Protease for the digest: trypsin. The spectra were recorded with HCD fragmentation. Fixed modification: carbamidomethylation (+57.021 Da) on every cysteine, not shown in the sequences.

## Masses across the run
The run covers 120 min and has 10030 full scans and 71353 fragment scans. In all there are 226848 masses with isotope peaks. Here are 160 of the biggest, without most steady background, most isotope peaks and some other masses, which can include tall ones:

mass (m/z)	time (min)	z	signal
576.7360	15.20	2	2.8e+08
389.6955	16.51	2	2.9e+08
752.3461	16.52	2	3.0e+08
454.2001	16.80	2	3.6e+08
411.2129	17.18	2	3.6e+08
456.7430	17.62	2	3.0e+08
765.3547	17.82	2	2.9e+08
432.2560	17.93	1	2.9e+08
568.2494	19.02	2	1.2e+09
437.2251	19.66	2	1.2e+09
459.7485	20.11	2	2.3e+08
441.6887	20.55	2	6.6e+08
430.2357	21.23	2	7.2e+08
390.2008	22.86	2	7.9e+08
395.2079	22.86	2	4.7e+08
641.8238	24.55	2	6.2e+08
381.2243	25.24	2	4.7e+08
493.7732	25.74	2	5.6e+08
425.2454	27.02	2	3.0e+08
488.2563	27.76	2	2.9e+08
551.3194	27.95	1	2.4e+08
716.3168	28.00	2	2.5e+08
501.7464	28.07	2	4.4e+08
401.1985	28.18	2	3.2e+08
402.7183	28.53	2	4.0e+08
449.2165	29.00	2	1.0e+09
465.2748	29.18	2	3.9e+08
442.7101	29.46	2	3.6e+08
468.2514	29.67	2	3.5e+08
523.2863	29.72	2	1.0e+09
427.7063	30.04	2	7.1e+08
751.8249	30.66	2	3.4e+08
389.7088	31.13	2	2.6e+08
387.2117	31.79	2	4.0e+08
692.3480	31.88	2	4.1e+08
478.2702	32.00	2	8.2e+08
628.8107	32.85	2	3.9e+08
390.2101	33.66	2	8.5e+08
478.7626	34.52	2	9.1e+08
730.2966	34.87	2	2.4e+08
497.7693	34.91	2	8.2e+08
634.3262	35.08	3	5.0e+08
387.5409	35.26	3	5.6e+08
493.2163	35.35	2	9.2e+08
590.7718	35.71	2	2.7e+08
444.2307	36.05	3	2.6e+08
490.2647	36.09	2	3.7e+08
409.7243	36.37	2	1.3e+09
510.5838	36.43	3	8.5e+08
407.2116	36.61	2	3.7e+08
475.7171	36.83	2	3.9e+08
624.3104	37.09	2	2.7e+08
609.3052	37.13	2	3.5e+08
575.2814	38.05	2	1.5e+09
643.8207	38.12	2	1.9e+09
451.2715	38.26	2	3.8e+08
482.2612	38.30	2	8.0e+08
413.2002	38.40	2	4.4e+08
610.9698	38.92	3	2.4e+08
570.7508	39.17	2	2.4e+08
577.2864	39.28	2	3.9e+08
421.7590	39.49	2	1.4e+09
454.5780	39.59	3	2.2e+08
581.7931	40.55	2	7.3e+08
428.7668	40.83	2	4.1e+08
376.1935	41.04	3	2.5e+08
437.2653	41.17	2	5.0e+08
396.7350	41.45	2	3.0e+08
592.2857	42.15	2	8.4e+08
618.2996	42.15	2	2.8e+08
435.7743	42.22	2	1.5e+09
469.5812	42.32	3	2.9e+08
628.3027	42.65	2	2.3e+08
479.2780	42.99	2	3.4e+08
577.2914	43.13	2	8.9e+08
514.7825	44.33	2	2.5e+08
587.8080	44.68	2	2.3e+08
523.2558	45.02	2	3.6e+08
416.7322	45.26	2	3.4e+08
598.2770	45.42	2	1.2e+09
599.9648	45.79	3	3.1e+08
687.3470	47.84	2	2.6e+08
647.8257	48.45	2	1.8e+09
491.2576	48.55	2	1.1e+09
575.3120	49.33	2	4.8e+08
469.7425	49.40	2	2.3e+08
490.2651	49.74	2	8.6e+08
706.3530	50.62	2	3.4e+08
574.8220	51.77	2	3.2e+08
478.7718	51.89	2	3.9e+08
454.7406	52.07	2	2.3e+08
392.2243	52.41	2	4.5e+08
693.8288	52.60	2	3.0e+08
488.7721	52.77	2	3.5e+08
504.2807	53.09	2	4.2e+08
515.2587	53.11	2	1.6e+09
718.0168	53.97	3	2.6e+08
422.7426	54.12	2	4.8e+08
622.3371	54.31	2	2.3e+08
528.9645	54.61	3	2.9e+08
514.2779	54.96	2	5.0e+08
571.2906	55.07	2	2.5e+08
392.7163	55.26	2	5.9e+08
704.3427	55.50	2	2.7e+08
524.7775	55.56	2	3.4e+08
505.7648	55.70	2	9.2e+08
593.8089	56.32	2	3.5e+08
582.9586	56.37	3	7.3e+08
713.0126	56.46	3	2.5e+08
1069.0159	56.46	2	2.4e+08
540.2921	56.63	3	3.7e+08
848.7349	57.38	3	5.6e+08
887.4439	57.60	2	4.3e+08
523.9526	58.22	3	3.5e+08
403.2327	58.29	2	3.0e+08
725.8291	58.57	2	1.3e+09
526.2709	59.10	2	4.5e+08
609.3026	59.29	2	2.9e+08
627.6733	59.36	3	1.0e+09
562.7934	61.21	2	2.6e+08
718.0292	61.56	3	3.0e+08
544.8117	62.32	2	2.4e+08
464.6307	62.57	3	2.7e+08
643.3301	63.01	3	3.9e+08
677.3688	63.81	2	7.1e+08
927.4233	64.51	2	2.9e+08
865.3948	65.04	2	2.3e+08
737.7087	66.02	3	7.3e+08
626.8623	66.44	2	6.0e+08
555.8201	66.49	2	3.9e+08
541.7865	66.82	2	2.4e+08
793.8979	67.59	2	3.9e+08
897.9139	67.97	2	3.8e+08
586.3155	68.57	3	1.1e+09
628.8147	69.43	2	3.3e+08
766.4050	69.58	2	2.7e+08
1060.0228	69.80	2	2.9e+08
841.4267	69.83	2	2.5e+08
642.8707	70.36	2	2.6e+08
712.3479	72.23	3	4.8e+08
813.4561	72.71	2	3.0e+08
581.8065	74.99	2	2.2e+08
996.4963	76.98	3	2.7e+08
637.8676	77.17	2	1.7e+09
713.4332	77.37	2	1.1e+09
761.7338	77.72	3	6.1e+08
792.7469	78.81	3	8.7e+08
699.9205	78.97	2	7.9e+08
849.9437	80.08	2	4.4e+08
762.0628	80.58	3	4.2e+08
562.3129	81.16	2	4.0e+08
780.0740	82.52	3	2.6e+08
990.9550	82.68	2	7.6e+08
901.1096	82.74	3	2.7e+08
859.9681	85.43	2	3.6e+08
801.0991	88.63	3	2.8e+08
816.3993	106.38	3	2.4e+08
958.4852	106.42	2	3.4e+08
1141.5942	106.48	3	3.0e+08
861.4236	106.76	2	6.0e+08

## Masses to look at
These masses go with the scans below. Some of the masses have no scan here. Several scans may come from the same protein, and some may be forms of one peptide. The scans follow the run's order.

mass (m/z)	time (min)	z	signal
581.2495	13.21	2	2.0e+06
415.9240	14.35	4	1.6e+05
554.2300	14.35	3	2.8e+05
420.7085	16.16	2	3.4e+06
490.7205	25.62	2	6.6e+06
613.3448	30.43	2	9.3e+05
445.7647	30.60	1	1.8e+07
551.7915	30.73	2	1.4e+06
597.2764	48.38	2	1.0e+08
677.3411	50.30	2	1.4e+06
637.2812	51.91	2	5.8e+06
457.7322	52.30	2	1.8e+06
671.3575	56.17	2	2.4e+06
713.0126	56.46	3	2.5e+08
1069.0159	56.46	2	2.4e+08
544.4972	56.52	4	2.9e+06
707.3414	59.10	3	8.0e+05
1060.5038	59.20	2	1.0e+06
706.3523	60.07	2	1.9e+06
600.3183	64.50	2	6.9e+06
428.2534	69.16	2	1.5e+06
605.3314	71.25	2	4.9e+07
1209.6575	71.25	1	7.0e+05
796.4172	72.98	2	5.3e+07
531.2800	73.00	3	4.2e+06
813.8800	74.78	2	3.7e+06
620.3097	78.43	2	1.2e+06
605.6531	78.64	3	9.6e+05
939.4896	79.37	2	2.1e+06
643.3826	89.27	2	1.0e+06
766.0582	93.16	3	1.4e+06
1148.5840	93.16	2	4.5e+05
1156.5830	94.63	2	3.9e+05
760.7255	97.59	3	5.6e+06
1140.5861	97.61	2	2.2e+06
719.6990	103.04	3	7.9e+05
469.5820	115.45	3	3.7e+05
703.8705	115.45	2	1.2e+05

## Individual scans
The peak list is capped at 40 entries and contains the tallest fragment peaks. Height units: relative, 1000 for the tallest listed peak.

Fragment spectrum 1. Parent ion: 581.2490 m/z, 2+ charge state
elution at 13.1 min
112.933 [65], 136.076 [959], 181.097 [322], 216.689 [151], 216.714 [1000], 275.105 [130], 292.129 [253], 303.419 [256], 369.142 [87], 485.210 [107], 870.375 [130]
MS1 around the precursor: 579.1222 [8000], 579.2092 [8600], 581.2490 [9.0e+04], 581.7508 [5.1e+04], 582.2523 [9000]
Peak identities:
m/z 870.375: y7
m/z 292.129: b3 +GYA
m/z 136.076: Imm-Y
Interpretation: GYADEMQGYK (prob. 0.60)

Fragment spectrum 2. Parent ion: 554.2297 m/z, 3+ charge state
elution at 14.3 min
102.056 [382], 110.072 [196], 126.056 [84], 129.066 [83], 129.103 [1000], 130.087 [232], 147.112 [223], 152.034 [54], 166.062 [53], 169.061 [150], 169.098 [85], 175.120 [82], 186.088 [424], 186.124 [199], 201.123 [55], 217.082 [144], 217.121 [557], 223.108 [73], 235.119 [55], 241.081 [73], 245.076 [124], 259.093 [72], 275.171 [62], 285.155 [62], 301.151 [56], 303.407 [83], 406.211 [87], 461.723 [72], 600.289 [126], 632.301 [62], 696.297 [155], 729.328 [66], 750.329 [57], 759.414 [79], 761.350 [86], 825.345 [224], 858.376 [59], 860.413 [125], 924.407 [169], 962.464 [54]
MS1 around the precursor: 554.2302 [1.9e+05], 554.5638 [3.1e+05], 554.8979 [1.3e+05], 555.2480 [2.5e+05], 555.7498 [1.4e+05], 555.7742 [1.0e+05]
Peak identities:
m/z 147.112: y1 +K
m/z 275.171: y2 +Q
m/z 406.211: y3 +M
m/z 600.289: y5 +GH
m/z 729.328: y6 +E
m/z 858.376: y7 +E
m/z 186.124: b2 +GK
m/z 301.151: b3 +D
m/z 129.103: y1-H2O
m/z 130.087: y1-NH3
m/z 169.098: b2-NH3
m/z 102.056: Imm-E
m/z 110.072: Imm-H
Interpretation: GKDEDEEEEGHMQK (prob. 0.99)

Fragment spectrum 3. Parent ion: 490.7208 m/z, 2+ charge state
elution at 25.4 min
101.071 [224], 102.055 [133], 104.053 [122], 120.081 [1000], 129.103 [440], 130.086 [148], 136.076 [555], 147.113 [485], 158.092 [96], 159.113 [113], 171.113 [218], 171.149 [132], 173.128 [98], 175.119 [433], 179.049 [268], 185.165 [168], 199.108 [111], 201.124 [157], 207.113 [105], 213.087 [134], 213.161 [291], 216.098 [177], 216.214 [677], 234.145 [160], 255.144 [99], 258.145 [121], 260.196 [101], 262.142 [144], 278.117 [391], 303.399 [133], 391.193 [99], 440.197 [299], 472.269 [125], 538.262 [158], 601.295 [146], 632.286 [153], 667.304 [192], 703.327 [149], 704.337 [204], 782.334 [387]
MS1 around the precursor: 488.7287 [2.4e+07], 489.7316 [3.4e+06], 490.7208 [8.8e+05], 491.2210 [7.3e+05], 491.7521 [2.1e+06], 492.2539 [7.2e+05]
Peak identities:
m/z 175.119: y1 +R
m/z 391.193: y3 +SE
m/z 538.262: y4 +F
m/z 667.304: y5 +E
m/z 782.334: y6 +D
m/z 440.197: y7 2+ +P
m/z 199.108: b2 +TP
m/z 158.092: y1-NH3
m/z 171.113: a2
m/z 102.055: Imm-E
m/z 120.081: Imm-F
Interpretation: TPDEFSER (prob. 0.99)

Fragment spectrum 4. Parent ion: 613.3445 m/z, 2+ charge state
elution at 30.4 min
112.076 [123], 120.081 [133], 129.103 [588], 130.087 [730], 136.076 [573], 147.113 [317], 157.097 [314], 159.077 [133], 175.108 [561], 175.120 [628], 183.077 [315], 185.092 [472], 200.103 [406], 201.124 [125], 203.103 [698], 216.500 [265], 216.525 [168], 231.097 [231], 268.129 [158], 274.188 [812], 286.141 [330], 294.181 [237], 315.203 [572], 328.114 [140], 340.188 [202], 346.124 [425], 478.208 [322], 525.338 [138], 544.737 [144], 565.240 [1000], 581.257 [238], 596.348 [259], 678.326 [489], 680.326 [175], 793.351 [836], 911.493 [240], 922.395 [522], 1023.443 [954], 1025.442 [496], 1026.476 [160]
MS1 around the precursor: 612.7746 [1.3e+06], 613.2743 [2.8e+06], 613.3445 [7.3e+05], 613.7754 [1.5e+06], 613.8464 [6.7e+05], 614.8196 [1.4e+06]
Peak identities:
m/z 147.113: y1 +K
m/z 315.203: y3 +PA
m/z 525.338: y5 +PL
m/z 911.493: b9
m/z 129.103: y1-H2O
m/z 130.087: y1-NH3
m/z 201.124: y2-NH3
Interpretation: KADGSLEPLPAK (prob. 0.90)

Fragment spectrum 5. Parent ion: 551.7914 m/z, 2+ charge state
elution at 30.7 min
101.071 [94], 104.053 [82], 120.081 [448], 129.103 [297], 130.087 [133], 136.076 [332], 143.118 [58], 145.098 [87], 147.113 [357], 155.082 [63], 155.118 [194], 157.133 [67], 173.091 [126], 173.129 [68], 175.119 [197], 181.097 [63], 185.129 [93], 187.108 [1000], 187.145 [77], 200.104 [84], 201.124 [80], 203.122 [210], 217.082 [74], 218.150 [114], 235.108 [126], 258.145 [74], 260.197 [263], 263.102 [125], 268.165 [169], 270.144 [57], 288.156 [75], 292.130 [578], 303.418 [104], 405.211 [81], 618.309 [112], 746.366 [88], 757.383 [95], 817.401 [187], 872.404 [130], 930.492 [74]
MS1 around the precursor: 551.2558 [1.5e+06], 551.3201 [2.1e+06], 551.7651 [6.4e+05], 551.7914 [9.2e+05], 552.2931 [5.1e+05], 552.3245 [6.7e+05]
Peak identities:
m/z 147.113: y1 +K
m/z 218.150: y2 +A
m/z 618.309: y6
m/z 746.366: y7 +Q
m/z 817.401: y8 +A
m/z 930.492: y9 +L
m/z 173.091: b2 +AT
m/z 129.103: y1-H2O
m/z 130.087: y1-NH3
m/z 201.124: y2-NH3
m/z 155.082: b2-H2O
m/z 268.165: b3-H2O
m/z 145.098: a2
m/z 101.071: Imm-Q
Interpretation: ATLAQAEAEAK (prob. 0.99)

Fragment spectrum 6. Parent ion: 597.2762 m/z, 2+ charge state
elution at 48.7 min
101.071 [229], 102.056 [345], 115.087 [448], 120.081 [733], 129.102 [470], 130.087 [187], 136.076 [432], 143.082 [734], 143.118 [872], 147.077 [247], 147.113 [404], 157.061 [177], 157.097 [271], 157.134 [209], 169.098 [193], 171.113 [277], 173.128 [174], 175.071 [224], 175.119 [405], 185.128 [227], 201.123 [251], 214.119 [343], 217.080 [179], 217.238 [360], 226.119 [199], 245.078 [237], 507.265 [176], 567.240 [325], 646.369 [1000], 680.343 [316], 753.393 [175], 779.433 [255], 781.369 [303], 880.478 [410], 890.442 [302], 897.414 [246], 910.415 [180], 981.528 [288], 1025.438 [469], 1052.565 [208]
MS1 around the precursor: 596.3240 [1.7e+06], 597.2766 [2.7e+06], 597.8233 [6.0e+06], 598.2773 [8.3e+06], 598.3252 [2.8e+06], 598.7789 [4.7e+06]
Peak identities:
m/z 175.119: y1 +R
m/z 646.369: y5
m/z 890.442: y7 +DE
m/z 175.071: b2 +SS
m/z 157.061: b2-H2O
m/z 147.077: a2
m/z 102.056: Imm-E
m/z 120.081: Imm-F
Interpretation: SSEDEPFNLR (prob. 0.70)

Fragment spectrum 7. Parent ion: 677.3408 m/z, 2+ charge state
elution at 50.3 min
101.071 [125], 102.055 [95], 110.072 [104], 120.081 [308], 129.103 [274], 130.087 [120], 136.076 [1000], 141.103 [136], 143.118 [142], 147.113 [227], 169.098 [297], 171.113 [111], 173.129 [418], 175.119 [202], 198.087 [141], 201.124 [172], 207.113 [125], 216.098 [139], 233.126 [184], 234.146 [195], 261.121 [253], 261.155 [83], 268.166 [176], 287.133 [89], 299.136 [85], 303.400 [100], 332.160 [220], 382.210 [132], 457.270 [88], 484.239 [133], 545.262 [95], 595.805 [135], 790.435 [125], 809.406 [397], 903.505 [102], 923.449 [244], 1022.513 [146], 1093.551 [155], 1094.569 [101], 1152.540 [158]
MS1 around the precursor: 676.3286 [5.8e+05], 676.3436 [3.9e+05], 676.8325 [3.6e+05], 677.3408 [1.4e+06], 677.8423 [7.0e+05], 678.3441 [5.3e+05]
Peak identities:
m/z 147.113: y1 +K
m/z 234.146: y2 +S
m/z 484.239: y4 +SY
m/z 809.406: y7 +PID
m/z 923.449: y8 +N
m/z 1022.513: y9 +V
m/z 1093.551: y10 +A
m/z 595.805: y11 2+ +P
m/z 261.121: b2 +YP
m/z 332.160: b3 +A
m/z 545.262: b5 +VN
m/z 129.103: y1-H2O
m/z 130.087: y1-NH3
m/z 233.126: a2
m/z 141.103: internal PA-CO
m/z 143.118: internal AV-CO
m/z 169.098: internal PA
m/z 171.113: internal AV
m/z 268.166: internal PAV
m/z 382.210: internal PAVN
m/z 136.076: Imm-Y
Interpretation: YPAVNPIDSYSK (prob. 0.99)

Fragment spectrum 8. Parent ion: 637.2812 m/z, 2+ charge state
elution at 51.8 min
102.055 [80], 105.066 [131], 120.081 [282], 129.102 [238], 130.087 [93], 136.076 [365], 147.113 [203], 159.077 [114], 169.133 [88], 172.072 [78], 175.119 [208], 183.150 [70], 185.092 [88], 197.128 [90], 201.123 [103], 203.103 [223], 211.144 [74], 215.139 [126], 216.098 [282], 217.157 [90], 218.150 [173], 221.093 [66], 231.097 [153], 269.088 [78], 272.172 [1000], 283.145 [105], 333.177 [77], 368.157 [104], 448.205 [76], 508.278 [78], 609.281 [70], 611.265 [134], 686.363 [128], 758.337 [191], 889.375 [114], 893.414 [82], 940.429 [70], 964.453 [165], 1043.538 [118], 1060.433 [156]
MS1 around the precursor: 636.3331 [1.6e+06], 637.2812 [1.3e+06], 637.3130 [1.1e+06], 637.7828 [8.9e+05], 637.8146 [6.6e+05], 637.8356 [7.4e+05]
Peak identities:
m/z 147.113: y1 +K
m/z 218.150: y2 +A
m/z 333.177: y3 +D
m/z 448.205: y4 +D
m/z 611.265: y5 +Y
m/z 758.337: y6 +F
m/z 889.375: y7 +M
m/z 1060.433: y9 +GN
m/z 129.102: y1-H2O
m/z 130.087: y1-NH3
m/z 201.123: y2-NH3
m/z 368.157: b5-NH3
m/z 120.081: Imm-F
m/z 136.076: Imm-Y
Interpretation: GGVGNMFYDDAK (prob. 0.99)

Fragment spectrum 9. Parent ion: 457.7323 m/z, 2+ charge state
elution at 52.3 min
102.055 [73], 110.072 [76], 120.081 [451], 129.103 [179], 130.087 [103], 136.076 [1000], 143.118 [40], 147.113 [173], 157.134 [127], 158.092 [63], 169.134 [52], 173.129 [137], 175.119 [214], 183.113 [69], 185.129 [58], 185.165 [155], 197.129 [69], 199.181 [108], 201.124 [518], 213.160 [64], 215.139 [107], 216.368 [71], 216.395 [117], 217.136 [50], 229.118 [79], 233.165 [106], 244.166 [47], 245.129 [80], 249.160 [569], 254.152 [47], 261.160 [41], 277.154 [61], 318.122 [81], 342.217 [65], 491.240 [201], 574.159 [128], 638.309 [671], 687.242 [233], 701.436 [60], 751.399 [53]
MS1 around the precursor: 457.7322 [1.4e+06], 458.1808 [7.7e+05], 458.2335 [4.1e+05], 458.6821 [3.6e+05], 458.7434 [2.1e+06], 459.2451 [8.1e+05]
Peak identities:
m/z 175.119: y1 +R
m/z 491.240: y4 +GVC
m/z 638.309: y5 +F
m/z 751.399: y6 +I
m/z 277.154: b2 +YI
m/z 158.092: y1-NH3
m/z 318.122: y2-NH3
m/z 249.160: a2
m/z 233.165: internal IF-CO
m/z 261.160: internal IF
m/z 120.081: Imm-F
m/z 136.076: Imm-Y
Interpretation: YIFGVCR (prob. 0.95)

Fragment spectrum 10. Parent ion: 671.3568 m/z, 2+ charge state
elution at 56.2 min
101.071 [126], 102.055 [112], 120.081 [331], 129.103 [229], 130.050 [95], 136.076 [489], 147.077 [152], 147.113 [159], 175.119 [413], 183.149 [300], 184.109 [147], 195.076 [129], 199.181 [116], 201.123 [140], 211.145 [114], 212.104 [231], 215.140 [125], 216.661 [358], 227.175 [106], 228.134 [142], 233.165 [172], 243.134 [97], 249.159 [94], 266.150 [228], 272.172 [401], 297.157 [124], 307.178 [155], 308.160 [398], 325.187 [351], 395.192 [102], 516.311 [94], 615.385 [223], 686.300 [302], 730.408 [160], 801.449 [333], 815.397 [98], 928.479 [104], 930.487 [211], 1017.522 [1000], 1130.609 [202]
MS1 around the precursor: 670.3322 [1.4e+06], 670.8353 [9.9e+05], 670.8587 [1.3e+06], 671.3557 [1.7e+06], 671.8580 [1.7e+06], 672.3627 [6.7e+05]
Peak identities:
m/z 175.119: y1 +R
m/z 516.311: y4 +EIV
m/z 615.385: y5 +V
m/z 730.408: y6 +D
m/z 801.449: y7 +A
m/z 930.487: y8 +E
m/z 1017.522: y9 +S
m/z 1130.609: y10 +I
m/z 212.104: b2 +NP
m/z 325.187: b3 +I
m/z 195.076: b2-NH3
m/z 307.178: b3-H2O
m/z 308.160: b3-NH3
m/z 395.192: b4-NH3
m/z 184.109: a2
m/z 183.149: internal PI-CO
m/z 201.123: internal IS
m/z 211.145: internal PI
m/z 215.140: internal EI-CO
m/z 243.134: internal EI
m/z 102.055: Imm-E
Interpretation: NPISEADVEIVR (prob. 0.99)

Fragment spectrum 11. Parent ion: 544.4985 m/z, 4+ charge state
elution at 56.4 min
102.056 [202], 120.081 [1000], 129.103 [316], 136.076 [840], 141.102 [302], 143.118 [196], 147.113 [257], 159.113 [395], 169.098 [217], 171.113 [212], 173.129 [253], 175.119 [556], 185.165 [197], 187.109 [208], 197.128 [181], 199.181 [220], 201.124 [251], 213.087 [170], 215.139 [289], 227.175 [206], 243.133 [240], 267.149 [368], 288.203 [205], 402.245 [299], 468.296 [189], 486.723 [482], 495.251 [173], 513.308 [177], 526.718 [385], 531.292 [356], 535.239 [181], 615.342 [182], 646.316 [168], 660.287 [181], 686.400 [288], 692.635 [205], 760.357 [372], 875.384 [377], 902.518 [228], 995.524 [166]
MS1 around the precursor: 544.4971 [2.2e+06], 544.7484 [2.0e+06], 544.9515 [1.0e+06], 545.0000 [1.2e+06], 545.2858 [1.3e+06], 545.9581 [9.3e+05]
Peak identities:
m/z 175.119: y1 +R
m/z 288.203: y2 +L
m/z 402.245: y3 +N
m/z 531.292: y4 +E
m/z 646.316: y5 +D
m/z 760.357: y6 +N
m/z 875.384: y14 2+
m/z 197.128: b2 +VP
m/z 102.056: Imm-E
m/z 136.076: Imm-Y
Interpretation: VPAGTTYYVVNPDNDENLR and a calcium ion in place of two protons (+37.947 Da), position not fixed by the fragments (prob. 0.40)

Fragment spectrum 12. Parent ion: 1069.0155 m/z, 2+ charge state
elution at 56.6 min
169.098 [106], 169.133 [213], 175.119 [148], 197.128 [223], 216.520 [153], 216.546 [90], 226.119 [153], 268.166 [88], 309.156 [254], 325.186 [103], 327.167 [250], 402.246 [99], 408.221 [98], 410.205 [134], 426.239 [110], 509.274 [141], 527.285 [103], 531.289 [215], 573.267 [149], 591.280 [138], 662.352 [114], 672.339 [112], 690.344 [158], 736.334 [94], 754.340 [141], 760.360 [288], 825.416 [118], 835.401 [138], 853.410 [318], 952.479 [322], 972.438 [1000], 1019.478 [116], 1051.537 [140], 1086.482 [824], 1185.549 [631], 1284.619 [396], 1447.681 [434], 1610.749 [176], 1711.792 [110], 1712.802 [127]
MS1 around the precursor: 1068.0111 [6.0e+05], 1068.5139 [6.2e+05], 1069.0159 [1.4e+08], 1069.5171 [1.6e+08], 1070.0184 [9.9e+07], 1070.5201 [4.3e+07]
Peak identities:
m/z 175.119: y1 +R
m/z 402.246: y3 +NL
m/z 531.289: y4 +E
m/z 760.360: y6 +ND
m/z 972.438: y8 +PD
m/z 1086.482: y9 +N
m/z 1185.549: y10 +V
m/z 1284.619: y11 +V
m/z 1447.681: y12 +Y
m/z 1610.749: y13 +Y
m/z 1711.792: y14 +T
m/z 1019.478: y18 2+
m/z 197.128: b2 +VP
m/z 268.166: b3 +A
m/z 325.186: b4 +G
m/z 426.239: b5 +T
m/z 527.285: b6 +T
m/z 690.344: b7 +Y
m/z 853.410: b8 +Y
m/z 952.479: b9 +V
m/z 1051.537: b10 +V
m/z 408.221: b5-H2O
m/z 509.274: b6-H2O
m/z 672.339: b7-H2O
m/z 835.401: b8-H2O
m/z 169.133: a2
m/z 662.352: a7
m/z 825.416: a8
m/z 169.098: internal PA
m/z 226.119: internal PAG
m/z 327.167: internal PAGT
m/z 591.280: internal PAGTTY
m/z 1712.802: y14 M+1
Interpretation: VPAGTTYYVVNPDNDENLR (prob. 0.99)

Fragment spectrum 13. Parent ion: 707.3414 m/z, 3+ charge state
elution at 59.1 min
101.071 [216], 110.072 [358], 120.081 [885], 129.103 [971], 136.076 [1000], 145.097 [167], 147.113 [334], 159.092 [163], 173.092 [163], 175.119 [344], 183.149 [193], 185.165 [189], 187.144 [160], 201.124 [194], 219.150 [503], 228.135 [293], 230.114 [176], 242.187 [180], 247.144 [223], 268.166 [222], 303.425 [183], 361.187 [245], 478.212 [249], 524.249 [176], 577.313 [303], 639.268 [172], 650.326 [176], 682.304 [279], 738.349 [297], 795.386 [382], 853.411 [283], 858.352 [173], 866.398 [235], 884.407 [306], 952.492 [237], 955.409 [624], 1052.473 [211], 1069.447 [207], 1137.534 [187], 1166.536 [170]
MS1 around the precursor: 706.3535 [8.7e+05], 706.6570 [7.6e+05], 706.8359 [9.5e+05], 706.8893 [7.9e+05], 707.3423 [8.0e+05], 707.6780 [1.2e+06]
Peak identities:
m/z 175.119: y1 +R
m/z 858.352: y7
m/z 955.409: y8 +P
m/z 478.212: y8 2+
m/z 1069.447: y9 +N
m/z 268.166: b3 +VPA
m/z 853.411: b8
m/z 952.492: b9 +V
m/z 230.114: internal AGT
m/z 136.076: Imm-Y
Interpretation: VPAGTTYYVVNPDN[Ammonia-loss]DENLR (prob. 0.20); or VPAGTTYYVVNPDNDEN[Ammonia-loss]LR (prob. 0.20)
The site of the modification is ambiguous.

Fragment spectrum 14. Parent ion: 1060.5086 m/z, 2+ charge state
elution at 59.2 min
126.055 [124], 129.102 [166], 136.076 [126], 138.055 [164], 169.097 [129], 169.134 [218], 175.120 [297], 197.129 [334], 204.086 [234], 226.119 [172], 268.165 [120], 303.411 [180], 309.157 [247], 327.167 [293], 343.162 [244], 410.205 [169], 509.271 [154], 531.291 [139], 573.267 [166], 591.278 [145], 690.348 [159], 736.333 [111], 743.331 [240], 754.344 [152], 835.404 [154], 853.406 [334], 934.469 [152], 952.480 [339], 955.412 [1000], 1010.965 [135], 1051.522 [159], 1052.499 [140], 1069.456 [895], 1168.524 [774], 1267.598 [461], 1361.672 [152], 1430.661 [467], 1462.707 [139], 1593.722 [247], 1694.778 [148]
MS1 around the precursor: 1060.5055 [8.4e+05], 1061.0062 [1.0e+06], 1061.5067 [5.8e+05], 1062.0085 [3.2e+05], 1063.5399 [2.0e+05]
Peak identities:
m/z 175.120: y1 +R
m/z 531.291: y4 +ENL
m/z 743.331: y6 +N[Ammonia-loss]D
m/z 955.412: y8 +PD
m/z 1069.456: y9 +N
m/z 1168.524: y10 +V
m/z 1267.598: y11 +V
m/z 1430.661: y12 +Y
m/z 1593.722: y13 +Y
m/z 1694.778: y14 +T
m/z 1010.965: y18 2+
m/z 197.129: b2 +VP
m/z 268.165: b3 +A
m/z 690.348: b7
m/z 853.406: b8 +Y
m/z 952.480: b9 +V
m/z 509.271: b6-H2O
m/z 835.404: b8-H2O
m/z 934.469: b9-H2O
m/z 169.134: a2
m/z 169.097: internal PA
m/z 226.119: internal PAG
m/z 327.167: internal PAGT
m/z 591.278: internal PAGTTY
m/z 136.076: Imm-Y
Interpretation: VPAGTTYYVVNPDN[Ammonia-loss]DENLR (prob. 0.35)

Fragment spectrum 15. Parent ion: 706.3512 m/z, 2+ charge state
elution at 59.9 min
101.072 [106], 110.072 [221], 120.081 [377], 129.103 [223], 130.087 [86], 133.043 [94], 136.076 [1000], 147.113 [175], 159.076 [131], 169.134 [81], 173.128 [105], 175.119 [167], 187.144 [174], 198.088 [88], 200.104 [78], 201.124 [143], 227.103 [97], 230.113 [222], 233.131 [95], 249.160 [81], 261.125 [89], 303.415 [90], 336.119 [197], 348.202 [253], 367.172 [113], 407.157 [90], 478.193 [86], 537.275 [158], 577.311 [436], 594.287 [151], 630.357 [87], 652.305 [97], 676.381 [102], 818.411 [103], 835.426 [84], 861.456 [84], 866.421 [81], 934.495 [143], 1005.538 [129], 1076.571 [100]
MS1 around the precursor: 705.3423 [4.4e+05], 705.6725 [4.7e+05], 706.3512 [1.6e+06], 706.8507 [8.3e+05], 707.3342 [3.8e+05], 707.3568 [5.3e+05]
Peak identities:
m/z 147.113: y1 +K
m/z 537.275: y4 +FQD
m/z 594.287: y5 +G
m/z 835.426: y7 +QL
m/z 934.495: y8 +V
m/z 1005.538: y9 +A
m/z 1076.571: y10 +A
m/z 336.119: b3 +DGY
m/z 407.157: b4 +A
m/z 478.193: b5 +A
m/z 818.411: b8 +VQL
m/z 129.103: y1-H2O
m/z 130.087: y1-NH3
m/z 101.072: Imm-Q
m/z 120.081: Imm-F
m/z 136.076: Imm-Y
Interpretation: DGYAAVQLGFQDK (prob. 0.99)

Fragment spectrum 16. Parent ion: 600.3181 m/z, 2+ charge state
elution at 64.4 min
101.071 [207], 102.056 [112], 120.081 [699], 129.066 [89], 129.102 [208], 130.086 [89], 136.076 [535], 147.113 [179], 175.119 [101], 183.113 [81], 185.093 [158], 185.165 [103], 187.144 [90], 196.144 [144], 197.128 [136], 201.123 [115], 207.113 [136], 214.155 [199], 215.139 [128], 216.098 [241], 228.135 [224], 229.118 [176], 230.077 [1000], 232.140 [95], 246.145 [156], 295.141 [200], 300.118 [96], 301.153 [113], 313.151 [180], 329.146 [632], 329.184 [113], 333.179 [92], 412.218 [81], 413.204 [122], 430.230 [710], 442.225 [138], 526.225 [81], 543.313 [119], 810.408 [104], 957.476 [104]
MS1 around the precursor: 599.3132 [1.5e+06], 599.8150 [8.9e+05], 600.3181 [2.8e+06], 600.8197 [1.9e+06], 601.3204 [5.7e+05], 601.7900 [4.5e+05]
Peak identities:
m/z 246.145: y2 +QV
m/z 333.179: y3 +S
m/z 430.230: y4 +P
m/z 543.313: y5 +I
m/z 230.077: b2 +DN
m/z 329.146: b3 +V
m/z 228.135: y2-H2O
m/z 229.118: y2-NH3
m/z 412.218: y4-H2O
m/z 413.204: y4-NH3
m/z 301.153: a3
m/z 183.113: internal IS-H2O
m/z 185.093: internal PS
m/z 201.123: internal IS
m/z 216.098: internal SQ
m/z 295.141: internal PSQ-H2O
m/z 313.151: internal PSQ
m/z 329.184: internal ISQ
m/z 101.071: Imm-Q
Interpretation: DNVISQIPSQV (prob. 0.99)

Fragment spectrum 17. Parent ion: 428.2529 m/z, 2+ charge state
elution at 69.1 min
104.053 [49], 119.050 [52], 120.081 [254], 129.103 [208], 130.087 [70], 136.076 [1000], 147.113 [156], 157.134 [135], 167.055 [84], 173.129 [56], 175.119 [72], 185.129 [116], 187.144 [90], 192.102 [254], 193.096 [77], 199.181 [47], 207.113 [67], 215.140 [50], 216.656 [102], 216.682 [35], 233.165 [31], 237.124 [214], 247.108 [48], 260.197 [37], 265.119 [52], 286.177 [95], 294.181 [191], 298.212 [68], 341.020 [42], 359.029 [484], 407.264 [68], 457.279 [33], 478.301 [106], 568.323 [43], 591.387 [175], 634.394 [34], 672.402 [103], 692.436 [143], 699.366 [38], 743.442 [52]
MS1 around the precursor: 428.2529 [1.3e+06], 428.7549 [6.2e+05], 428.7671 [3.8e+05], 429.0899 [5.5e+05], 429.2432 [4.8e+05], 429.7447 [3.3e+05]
Peak identities:
m/z 147.113: y1 +K
m/z 294.181: y2 +F
m/z 407.264: y3 +L
m/z 478.301: y4 +A
m/z 591.387: y5 +L
m/z 692.436: y6 +T
m/z 265.119: b2 +YT
m/z 129.103: y1-H2O
m/z 130.087: y1-NH3
m/z 247.108: b2-H2O
m/z 237.124: a2
m/z 157.134: internal LA-CO
m/z 185.129: internal LA
m/z 187.144: internal TL-CO
m/z 215.140: internal TL
m/z 286.177: internal TLA
m/z 298.212: internal LAL
m/z 120.081: Imm-F
m/z 136.076: Imm-Y
Interpretation: YTLALFK (prob. 0.99)

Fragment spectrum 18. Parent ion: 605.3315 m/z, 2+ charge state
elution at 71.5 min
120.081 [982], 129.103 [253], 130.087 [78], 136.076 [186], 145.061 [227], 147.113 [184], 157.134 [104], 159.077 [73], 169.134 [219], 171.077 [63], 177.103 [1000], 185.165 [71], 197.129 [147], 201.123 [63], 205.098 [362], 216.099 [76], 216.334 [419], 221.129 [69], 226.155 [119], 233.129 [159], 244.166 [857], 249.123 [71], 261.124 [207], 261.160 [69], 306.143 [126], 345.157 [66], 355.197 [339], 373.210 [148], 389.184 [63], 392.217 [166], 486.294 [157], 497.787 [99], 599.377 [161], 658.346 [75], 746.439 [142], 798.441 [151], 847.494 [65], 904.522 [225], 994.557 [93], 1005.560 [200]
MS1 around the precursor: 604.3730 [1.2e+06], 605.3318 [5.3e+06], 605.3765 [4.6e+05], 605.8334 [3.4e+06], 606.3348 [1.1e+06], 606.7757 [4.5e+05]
Peak identities:
m/z 147.113: y1 +K
m/z 798.441: y6
m/z 994.557: y8 +PV
m/z 497.787: y8 2+
m/z 145.061: b2 +SG
m/z 216.099: b3 +A
m/z 129.103: y1-H2O
m/z 130.087: y1-NH3
m/z 120.081: Imm-F
m/z 136.076: Imm-Y
Interpretation: SGAPVYLFEVK (prob. 0.90)

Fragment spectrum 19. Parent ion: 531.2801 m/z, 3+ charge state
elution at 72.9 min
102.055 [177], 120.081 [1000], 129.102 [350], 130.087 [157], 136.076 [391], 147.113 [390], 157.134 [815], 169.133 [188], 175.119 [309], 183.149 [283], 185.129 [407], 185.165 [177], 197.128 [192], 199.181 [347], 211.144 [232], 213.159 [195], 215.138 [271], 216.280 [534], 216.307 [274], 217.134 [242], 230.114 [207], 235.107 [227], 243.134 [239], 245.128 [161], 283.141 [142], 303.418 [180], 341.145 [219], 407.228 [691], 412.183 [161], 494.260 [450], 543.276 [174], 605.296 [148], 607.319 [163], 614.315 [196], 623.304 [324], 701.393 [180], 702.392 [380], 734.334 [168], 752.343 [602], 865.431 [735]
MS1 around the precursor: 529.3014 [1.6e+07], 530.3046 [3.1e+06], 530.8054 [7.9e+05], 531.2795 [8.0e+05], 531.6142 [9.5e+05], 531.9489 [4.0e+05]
Peak identities: none
Interpretation: no peptide assigned

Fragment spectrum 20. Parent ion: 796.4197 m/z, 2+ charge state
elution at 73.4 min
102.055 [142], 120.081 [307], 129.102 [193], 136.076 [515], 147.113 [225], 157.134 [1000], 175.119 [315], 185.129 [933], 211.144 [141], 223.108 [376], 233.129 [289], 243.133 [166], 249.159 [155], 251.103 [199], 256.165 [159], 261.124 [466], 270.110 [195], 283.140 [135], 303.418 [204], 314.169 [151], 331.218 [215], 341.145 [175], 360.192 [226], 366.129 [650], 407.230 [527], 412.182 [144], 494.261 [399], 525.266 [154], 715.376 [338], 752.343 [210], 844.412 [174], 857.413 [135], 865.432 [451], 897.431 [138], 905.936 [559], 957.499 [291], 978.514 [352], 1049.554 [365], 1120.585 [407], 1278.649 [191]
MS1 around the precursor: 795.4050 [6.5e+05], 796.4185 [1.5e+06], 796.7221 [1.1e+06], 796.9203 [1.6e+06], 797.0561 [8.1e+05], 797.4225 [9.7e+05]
Peak identities: none
Interpretation: no peptide assigned

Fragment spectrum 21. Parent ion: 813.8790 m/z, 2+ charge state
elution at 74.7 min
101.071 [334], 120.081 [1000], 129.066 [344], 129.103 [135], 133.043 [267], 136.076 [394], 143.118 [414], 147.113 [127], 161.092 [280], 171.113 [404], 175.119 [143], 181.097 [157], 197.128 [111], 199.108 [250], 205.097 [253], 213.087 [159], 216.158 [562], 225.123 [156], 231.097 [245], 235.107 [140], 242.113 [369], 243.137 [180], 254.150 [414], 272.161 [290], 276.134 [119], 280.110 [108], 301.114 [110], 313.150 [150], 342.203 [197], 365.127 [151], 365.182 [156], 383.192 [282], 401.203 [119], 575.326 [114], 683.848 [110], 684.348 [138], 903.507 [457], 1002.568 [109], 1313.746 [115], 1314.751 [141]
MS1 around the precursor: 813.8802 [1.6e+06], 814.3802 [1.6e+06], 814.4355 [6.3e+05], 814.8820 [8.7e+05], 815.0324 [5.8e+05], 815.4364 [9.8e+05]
Peak identities:
m/z 161.092: y2 +AA
m/z 365.182: y4 +FG
m/z 171.113: b2 +GI
m/z 272.161: b3 +T
m/z 401.203: b4 +E
m/z 254.150: b3-H2O
m/z 383.192: b4-H2O
m/z 143.118: a2
m/z 276.134: internal FGA
m/z 365.127: internal CFG
m/z 120.081: Imm-F
m/z 133.043: Imm-C(cam)
Interpretation: GITEPTPTFSACFGAA (prob. 0.85)

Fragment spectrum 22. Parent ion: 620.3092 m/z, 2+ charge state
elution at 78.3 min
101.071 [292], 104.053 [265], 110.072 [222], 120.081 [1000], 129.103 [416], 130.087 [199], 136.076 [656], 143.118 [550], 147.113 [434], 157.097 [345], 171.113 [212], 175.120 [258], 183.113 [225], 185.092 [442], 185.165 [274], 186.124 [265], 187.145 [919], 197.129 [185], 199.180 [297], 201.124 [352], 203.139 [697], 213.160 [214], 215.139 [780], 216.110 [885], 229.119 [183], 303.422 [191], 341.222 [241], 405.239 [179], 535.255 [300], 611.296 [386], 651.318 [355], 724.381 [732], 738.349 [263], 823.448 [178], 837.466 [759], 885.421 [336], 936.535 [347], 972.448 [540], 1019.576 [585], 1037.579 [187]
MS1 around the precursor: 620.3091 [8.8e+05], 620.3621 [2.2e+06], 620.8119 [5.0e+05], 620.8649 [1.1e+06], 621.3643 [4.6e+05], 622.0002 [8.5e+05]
Peak identities:
m/z 147.113: y1 +K
m/z 651.318: y5
m/z 738.349: y6 +S
m/z 885.421: y7 +F
m/z 972.448: y8 +S
m/z 535.255: y9 2+ +P
m/z 171.113: b2 +GL
m/z 129.103: y1-H2O
m/z 130.087: y1-NH3
m/z 143.118: a2
m/z 104.053: Imm-M
m/z 120.081: Imm-F
Interpretation: GLPSFSPEMFK (prob. 0.99)

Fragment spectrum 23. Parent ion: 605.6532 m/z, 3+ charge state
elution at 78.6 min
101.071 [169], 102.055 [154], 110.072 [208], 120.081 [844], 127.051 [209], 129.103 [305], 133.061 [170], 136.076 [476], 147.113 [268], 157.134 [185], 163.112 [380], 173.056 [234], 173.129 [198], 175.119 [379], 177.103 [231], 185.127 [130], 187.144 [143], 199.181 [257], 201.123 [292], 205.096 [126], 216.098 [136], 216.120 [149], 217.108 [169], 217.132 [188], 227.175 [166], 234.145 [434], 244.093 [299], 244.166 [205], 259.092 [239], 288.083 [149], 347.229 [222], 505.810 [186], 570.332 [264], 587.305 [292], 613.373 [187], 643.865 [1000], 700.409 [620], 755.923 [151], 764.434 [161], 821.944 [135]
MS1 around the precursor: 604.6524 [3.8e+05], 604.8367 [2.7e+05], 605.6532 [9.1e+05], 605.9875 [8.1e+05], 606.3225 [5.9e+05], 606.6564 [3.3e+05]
Peak identities:
m/z 175.119: y1 +R
m/z 613.373: y5
m/z 505.810: y8 2+ +QLR
m/z 570.332: y9 2+ +E
m/z 643.865: y10 2+ +F
m/z 700.409: y11 2+ +L
m/z 764.434: y12 2+ +Q
m/z 821.944: y13 2+ +D
m/z 173.056: b2 +GD
m/z 288.083: b3 +D
m/z 755.923: y12-NH3 2+
m/z 216.098: internal DQ-CO
m/z 244.093: internal DQ
m/z 101.071: Imm-Q
m/z 102.055: Imm-E
m/z 120.081: Imm-F
Interpretation: GDDQLFEQLRPLVER (prob. 0.99)

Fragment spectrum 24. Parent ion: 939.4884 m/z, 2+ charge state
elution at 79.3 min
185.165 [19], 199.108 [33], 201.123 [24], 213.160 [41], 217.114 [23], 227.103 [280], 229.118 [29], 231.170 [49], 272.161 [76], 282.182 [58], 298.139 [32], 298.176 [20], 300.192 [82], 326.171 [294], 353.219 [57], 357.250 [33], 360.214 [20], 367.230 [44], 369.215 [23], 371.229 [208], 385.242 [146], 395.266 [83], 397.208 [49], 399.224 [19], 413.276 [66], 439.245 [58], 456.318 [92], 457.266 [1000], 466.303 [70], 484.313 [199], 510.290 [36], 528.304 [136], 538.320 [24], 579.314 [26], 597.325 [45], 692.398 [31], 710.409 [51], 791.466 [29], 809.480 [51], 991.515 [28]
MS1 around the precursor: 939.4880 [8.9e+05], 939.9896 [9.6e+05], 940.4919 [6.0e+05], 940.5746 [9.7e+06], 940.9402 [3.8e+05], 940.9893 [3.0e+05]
Peak identities: none
Interpretation: not identified

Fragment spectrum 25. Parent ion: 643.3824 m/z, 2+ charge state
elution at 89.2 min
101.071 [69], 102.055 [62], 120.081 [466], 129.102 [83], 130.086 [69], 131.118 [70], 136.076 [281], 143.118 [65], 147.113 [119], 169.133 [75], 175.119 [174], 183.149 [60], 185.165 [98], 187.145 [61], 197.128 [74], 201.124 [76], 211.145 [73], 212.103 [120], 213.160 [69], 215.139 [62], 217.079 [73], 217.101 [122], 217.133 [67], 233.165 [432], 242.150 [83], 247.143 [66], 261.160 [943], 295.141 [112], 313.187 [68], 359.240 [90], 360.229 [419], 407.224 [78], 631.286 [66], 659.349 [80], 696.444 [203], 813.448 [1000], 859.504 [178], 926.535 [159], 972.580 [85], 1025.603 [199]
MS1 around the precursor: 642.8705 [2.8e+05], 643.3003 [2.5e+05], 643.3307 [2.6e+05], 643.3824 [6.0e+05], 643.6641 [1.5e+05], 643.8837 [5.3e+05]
Peak identities:
m/z 175.119: y1 +R
m/z 359.240: y3 +AI
m/z 813.448: y7
m/z 407.224: y7 2+
m/z 926.535: y8 +I
m/z 1025.603: y9 +V
m/z 261.160: b2 +IF
m/z 360.229: b3 +V
m/z 233.165: a2
m/z 183.149: internal IP-CO
m/z 185.165: internal VI-CO
m/z 211.145: internal IP
m/z 213.160: internal VI
m/z 247.143: internal FV
m/z 102.055: Imm-E
m/z 120.081: Imm-F
Interpretation: IFVIPIEDAIR (prob. 0.99)

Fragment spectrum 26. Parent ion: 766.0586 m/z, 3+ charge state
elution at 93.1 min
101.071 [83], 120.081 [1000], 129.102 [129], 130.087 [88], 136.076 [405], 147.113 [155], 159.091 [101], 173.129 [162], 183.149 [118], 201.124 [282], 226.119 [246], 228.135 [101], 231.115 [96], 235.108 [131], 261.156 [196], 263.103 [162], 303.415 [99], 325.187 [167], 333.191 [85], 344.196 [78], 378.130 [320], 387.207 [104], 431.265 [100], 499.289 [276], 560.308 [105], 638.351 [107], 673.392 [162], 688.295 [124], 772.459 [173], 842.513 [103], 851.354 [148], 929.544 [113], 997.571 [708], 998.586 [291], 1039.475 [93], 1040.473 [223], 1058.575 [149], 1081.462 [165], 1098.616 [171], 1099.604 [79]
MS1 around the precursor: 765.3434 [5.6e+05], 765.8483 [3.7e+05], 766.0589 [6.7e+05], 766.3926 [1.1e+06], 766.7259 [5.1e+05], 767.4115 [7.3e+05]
Peak identities:
m/z 147.113: y1 +K
m/z 261.156: y3 +GG
m/z 431.265: y5 +AV
m/z 560.308: y6 +E
m/z 673.392: y7 +L
m/z 772.459: y8 +V
m/z 997.571: y10 +PQ
m/z 499.289: y10 2+
m/z 1098.616: y11 +T
m/z 688.295: b7
m/z 851.354: b8 +Y
m/z 129.102: y1-H2O
m/z 130.087: y1-NH3
m/z 1081.462: b10-H2O
m/z 173.129: internal LS-CO
m/z 201.124: internal LS
m/z 226.119: internal PQ
m/z 228.135: internal QV
m/z 325.187: internal PQV
m/z 638.351: internal PQVLEA
m/z 101.071: Imm-Q
m/z 120.081: Imm-F
m/z 136.076: Imm-Y
Interpretation: M[Oxidation]GPLSADYFTVTPQVLEAVGGK (prob. 0.90)

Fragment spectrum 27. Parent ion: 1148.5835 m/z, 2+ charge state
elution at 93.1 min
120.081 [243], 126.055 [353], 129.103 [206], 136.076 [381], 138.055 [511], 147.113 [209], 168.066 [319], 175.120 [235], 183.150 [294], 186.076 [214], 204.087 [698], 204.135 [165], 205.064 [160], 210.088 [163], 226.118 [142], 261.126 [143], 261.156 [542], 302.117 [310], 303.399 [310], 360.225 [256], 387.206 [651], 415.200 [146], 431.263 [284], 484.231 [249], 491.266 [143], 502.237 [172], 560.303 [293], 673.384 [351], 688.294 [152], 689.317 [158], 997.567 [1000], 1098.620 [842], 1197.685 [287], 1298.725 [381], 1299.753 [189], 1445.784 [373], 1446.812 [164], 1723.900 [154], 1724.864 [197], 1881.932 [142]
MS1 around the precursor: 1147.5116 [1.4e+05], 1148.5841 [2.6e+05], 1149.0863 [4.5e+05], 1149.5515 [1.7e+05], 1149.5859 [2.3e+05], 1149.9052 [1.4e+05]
Same neutral mass as scan 26, in a different charge state and at about the same time. Shared peaks include that scan's b7, y1, y3, y5, y6, y7, y10 and y11.
Peak identities:
m/z 147.113: y1 +K
m/z 204.135: y2 +G
m/z 261.156: y3 +G
m/z 360.225: y4 +V
m/z 431.263: y5 +A
m/z 560.303: y6 +E
m/z 673.384: y7 +L
m/z 997.567: y10 +PQV
m/z 1098.620: y11 +T
m/z 1197.685: y12 +V
m/z 1298.725: y13 +T
m/z 1445.784: y14 +F
m/z 1723.900: y16 +DY
m/z 1881.932: y18 +SA
m/z 205.064: b2 +M[Oxidation]G
m/z 302.117: b3 +P
m/z 415.200: b4 +L
m/z 502.237: b5 +S
m/z 688.294: b7 +AD
m/z 129.103: y1-H2O
m/z 484.231: b5-H2O
m/z 387.206: a4
m/z 226.118: internal PQ
m/z 120.081: Imm-F
m/z 136.076: Imm-Y
Interpretation: M[Oxidation]GPLSADYFTVTPQVLEAVGGK (prob. 0.99)

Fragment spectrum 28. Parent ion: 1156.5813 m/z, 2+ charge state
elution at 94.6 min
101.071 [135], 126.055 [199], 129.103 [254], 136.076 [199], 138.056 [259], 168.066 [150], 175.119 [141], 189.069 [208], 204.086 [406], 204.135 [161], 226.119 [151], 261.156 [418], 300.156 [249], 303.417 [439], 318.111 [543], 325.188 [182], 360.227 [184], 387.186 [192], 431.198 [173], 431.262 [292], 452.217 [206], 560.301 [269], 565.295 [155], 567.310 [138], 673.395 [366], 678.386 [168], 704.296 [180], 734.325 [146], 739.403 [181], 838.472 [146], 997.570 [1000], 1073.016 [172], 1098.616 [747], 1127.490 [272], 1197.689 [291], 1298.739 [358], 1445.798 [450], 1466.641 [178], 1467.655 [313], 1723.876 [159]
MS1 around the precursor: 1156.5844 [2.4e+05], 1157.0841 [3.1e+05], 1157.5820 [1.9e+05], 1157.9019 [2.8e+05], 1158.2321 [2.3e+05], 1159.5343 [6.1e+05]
Against scan 26, this peptide measures about 15.99 Da heavier. Recurring here: that scan's y3, y5, y6, y7, y10 and y11. Shifted by that mass: that scan's b7 to 704.296.
Peak identities:
m/z 204.135: y2 +GK
m/z 261.156: y3 +G
m/z 360.227: y4 +V
m/z 431.262: y5 +A
m/z 560.301: y6 +E
m/z 673.395: y7 +L
m/z 997.570: y10 +PQV
m/z 1098.616: y11 +T
m/z 1197.689: y12 +V
m/z 1298.739: y13 +T
m/z 1445.798: y14 +F
m/z 1723.876: y16 +DY
m/z 318.111: b3 +M[Oxidation]GP[Oxidation]
m/z 431.198: b4 +L
m/z 704.296: b7 +SAD
m/z 129.103: y1-H2O
m/z 226.119: internal PQ
m/z 300.156: internal EAV
m/z 325.188: internal PQV
m/z 387.186: internal LSAD
m/z 101.071: Imm-Q
m/z 136.076: Imm-Y
Interpretation: M[Oxidation]GP[Oxidation]LSADYFTVTPQVLEAVGGK (prob. 0.75)

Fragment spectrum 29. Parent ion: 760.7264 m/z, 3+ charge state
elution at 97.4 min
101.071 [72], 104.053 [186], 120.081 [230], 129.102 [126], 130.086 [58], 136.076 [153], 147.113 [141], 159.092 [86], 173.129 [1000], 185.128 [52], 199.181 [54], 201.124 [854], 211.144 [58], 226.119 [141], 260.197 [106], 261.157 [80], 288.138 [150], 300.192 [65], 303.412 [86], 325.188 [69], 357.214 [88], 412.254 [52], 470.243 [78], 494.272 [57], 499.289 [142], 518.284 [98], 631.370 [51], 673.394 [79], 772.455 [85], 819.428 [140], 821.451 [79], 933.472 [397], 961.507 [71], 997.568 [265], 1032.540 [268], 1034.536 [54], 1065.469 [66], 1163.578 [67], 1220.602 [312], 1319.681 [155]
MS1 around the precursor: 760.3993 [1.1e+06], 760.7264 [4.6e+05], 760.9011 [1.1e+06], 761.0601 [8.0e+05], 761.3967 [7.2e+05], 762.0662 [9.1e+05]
Compared with scan 27, this peptide measures about 16.00 Da lighter. The peaks in common include scan 27's y1, y3, y7 and y10.
Peak identities:
m/z 147.113: y1 +K
m/z 261.157: y3 +GG
m/z 673.394: y7
m/z 772.455: y8 +V
m/z 997.568: y10 +PQ
m/z 499.289: y10 2+
m/z 129.102: y1-H2O
m/z 130.086: y1-NH3
m/z 1065.469: b10-H2O
m/z 325.188: internal PQV
m/z 101.071: Imm-Q
m/z 104.053: Imm-M
m/z 120.081: Imm-F
m/z 136.076: Imm-Y
Interpretation: MGPLSADYFTVTPQVLEAVGGK (prob. 0.60)

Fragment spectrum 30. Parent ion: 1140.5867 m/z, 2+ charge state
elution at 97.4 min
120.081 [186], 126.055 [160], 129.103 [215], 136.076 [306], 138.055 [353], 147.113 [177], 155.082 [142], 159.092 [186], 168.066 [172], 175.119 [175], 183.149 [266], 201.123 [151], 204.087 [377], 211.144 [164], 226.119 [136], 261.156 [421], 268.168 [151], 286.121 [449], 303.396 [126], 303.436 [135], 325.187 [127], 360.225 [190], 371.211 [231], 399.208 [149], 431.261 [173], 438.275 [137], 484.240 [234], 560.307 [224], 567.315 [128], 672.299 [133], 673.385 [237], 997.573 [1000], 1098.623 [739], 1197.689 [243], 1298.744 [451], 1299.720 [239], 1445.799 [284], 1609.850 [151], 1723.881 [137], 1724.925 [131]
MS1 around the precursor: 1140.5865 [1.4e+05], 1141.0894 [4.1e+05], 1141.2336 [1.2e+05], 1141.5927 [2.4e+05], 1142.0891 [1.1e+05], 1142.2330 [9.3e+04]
Against scan 27, the neutral mass is about 15.99 Da lighter. The peaks in common include scan 27's y6, y7, y10, y11, y12, y13, y14 and y16. Shifted by that mass: scan 27's b3 to 286.121, b4 to 399.208, b7 to 672.299.
Peak identities:
m/z 147.113: y1 +K
m/z 261.156: y3 +GG
m/z 360.225: y4 +V
m/z 431.261: y5 +A
m/z 560.307: y6 +E
m/z 673.385: y7 +L
m/z 997.573: y10 +PQV
m/z 1098.623: y11 +T
m/z 1197.689: y12 +V
m/z 1298.744: y13 +T
m/z 1445.799: y14 +F
m/z 1723.881: y16 +DY
m/z 286.121: b3 +MGP
m/z 399.208: b4 +L
m/z 672.299: b7 +SAD
m/z 129.103: y1-H2O
m/z 371.211: a4
m/z 155.082: internal GP
m/z 183.149: internal PL-CO
m/z 201.123: internal LS
m/z 211.144: internal PL
m/z 226.119: internal PQ
m/z 268.168: internal GPL
m/z 325.187: internal PQV
m/z 438.275: internal PQVL
m/z 484.240: internal PLSAD
m/z 567.315: internal PQVLE
m/z 120.081: Imm-F
m/z 136.076: Imm-Y
Interpretation: MGPLSADYFTVTPQVLEAVGGK (prob. 0.99)

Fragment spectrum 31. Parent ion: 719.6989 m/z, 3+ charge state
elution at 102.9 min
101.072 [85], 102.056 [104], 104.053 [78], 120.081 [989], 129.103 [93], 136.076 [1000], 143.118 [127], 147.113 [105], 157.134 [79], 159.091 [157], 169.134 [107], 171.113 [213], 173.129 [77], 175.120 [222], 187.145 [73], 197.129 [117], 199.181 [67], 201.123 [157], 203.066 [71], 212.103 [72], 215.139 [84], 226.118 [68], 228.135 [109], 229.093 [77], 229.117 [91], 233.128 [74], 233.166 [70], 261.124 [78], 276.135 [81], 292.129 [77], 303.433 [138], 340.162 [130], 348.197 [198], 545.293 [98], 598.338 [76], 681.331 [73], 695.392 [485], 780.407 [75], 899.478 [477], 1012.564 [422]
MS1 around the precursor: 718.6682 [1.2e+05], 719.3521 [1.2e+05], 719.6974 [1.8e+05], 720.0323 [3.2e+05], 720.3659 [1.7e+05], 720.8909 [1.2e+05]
Peak identities:
m/z 175.120: y1 +R
m/z 598.338: y4 +YIF
m/z 695.392: y5 +P
m/z 348.197: y5 2+
m/z 899.478: y7 +GF
m/z 1012.564: y8 +I
m/z 203.066: b2 +SD
m/z 143.118: internal IG-CO
m/z 171.113: internal IG
m/z 212.103: internal PN
m/z 228.135: internal IN
m/z 229.093: internal NN
m/z 233.128: internal YP-CO
m/z 261.124: internal YP
m/z 340.162: internal PNQ
m/z 681.331: internal PNQINN
m/z 101.072: Imm-Q
m/z 120.081: Imm-F
m/z 136.076: Imm-Y
Interpretation: SDYPNQINNVIGFPYIFR (prob. 0.90)

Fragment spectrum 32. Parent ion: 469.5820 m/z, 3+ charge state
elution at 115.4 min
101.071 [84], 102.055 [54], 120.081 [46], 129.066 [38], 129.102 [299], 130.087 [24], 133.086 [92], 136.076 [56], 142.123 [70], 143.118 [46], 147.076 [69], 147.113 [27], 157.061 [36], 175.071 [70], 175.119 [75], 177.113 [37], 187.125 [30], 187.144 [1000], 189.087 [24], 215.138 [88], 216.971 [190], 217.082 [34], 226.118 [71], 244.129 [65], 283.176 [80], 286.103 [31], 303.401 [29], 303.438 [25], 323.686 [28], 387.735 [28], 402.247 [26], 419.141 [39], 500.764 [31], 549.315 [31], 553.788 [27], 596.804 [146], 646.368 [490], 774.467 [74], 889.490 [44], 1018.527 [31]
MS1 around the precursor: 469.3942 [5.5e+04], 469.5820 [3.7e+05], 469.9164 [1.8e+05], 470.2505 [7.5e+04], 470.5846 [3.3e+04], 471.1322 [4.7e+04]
Peak identities:
m/z 175.119: y1 +R
m/z 402.247: y3 +NL
m/z 549.315: y4 +F
m/z 646.368: y5 +P
m/z 323.686: y5 2+
m/z 774.467: y6 +K
m/z 387.735: y6 2+
m/z 889.490: y7 +D
m/z 1018.527: y8 +E
m/z 596.804: y10 2+ +SS
m/z 215.138: b2 +TI
m/z 500.764: y8-H2O 2+
m/z 187.144: a2
m/z 147.076: internal SS-CO
m/z 157.061: internal SS-H2O
m/z 175.071: internal SS
m/z 189.087: internal SE-CO
m/z 217.082: internal SE
m/z 244.129: internal DK
m/z 419.141: internal SSED
m/z 102.055: Imm-E
m/z 120.081: Imm-F
Interpretation: TISSEDKPFNLR (prob. 0.99)

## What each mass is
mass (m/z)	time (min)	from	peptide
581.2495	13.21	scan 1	GYADEMQGYK (uncertain)
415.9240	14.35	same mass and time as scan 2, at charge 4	GKDEDEEEEGHMQK
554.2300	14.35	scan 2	GKDEDEEEEGHMQK
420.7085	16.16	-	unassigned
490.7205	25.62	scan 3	TPDEFSER
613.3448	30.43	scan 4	KADGSLEPLPAK
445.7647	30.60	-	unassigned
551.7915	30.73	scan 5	ATLAQAEAEAK
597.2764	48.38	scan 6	SSEDEPFNLR (uncertain)
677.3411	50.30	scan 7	YPAVNPIDSYSK
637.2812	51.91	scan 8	GGVGNMFYDDAK
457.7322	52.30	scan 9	YIFGVCR
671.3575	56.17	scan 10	NPISEADVEIVR
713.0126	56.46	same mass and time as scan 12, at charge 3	VPAGTTYYVVNPDNDENLR
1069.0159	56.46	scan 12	VPAGTTYYVVNPDNDENLR
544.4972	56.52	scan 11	VPAGTTYYVVNPDNDENLR plus a calcium ion in place of two protons (+37.947 Da), site not determined (only a guess)
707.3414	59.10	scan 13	VPAGTTYYVVNPDN[Ammonia-loss]DENLR (only a guess)
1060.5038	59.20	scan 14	VPAGTTYYVVNPDN[Ammonia-loss]DENLR (only a guess)
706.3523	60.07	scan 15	DGYAAVQLGFQDK
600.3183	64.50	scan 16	DNVISQIPSQV
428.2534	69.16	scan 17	YTLALFK
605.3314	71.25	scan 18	SGAPVYLFEVK
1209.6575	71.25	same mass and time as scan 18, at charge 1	SGAPVYLFEVK
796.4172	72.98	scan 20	unassigned
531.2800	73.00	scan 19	unassigned
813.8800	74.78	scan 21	GITEPTPTFSACFGAA
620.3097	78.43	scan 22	GLPSFSPEMFK
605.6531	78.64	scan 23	GDDQLFEQLRPLVER
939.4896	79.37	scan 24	unassigned
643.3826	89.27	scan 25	IFVIPIEDAIR
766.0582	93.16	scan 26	M[Oxidation]GPLSADYFTVTPQVLEAVGGK
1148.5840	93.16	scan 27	M[Oxidation]GPLSADYFTVTPQVLEAVGGK
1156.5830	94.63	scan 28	M[Oxidation]GP[Oxidation]LSADYFTVTPQVLEAVGGK (uncertain)
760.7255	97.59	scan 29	MGPLSADYFTVTPQVLEAVGGK (uncertain)
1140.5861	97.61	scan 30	MGPLSADYFTVTPQVLEAVGGK
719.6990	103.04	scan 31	SDYPNQINNVIGFPYIFR
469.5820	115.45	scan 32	TISSEDKPFNLR
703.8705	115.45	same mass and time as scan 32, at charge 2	TISSEDKPFNLR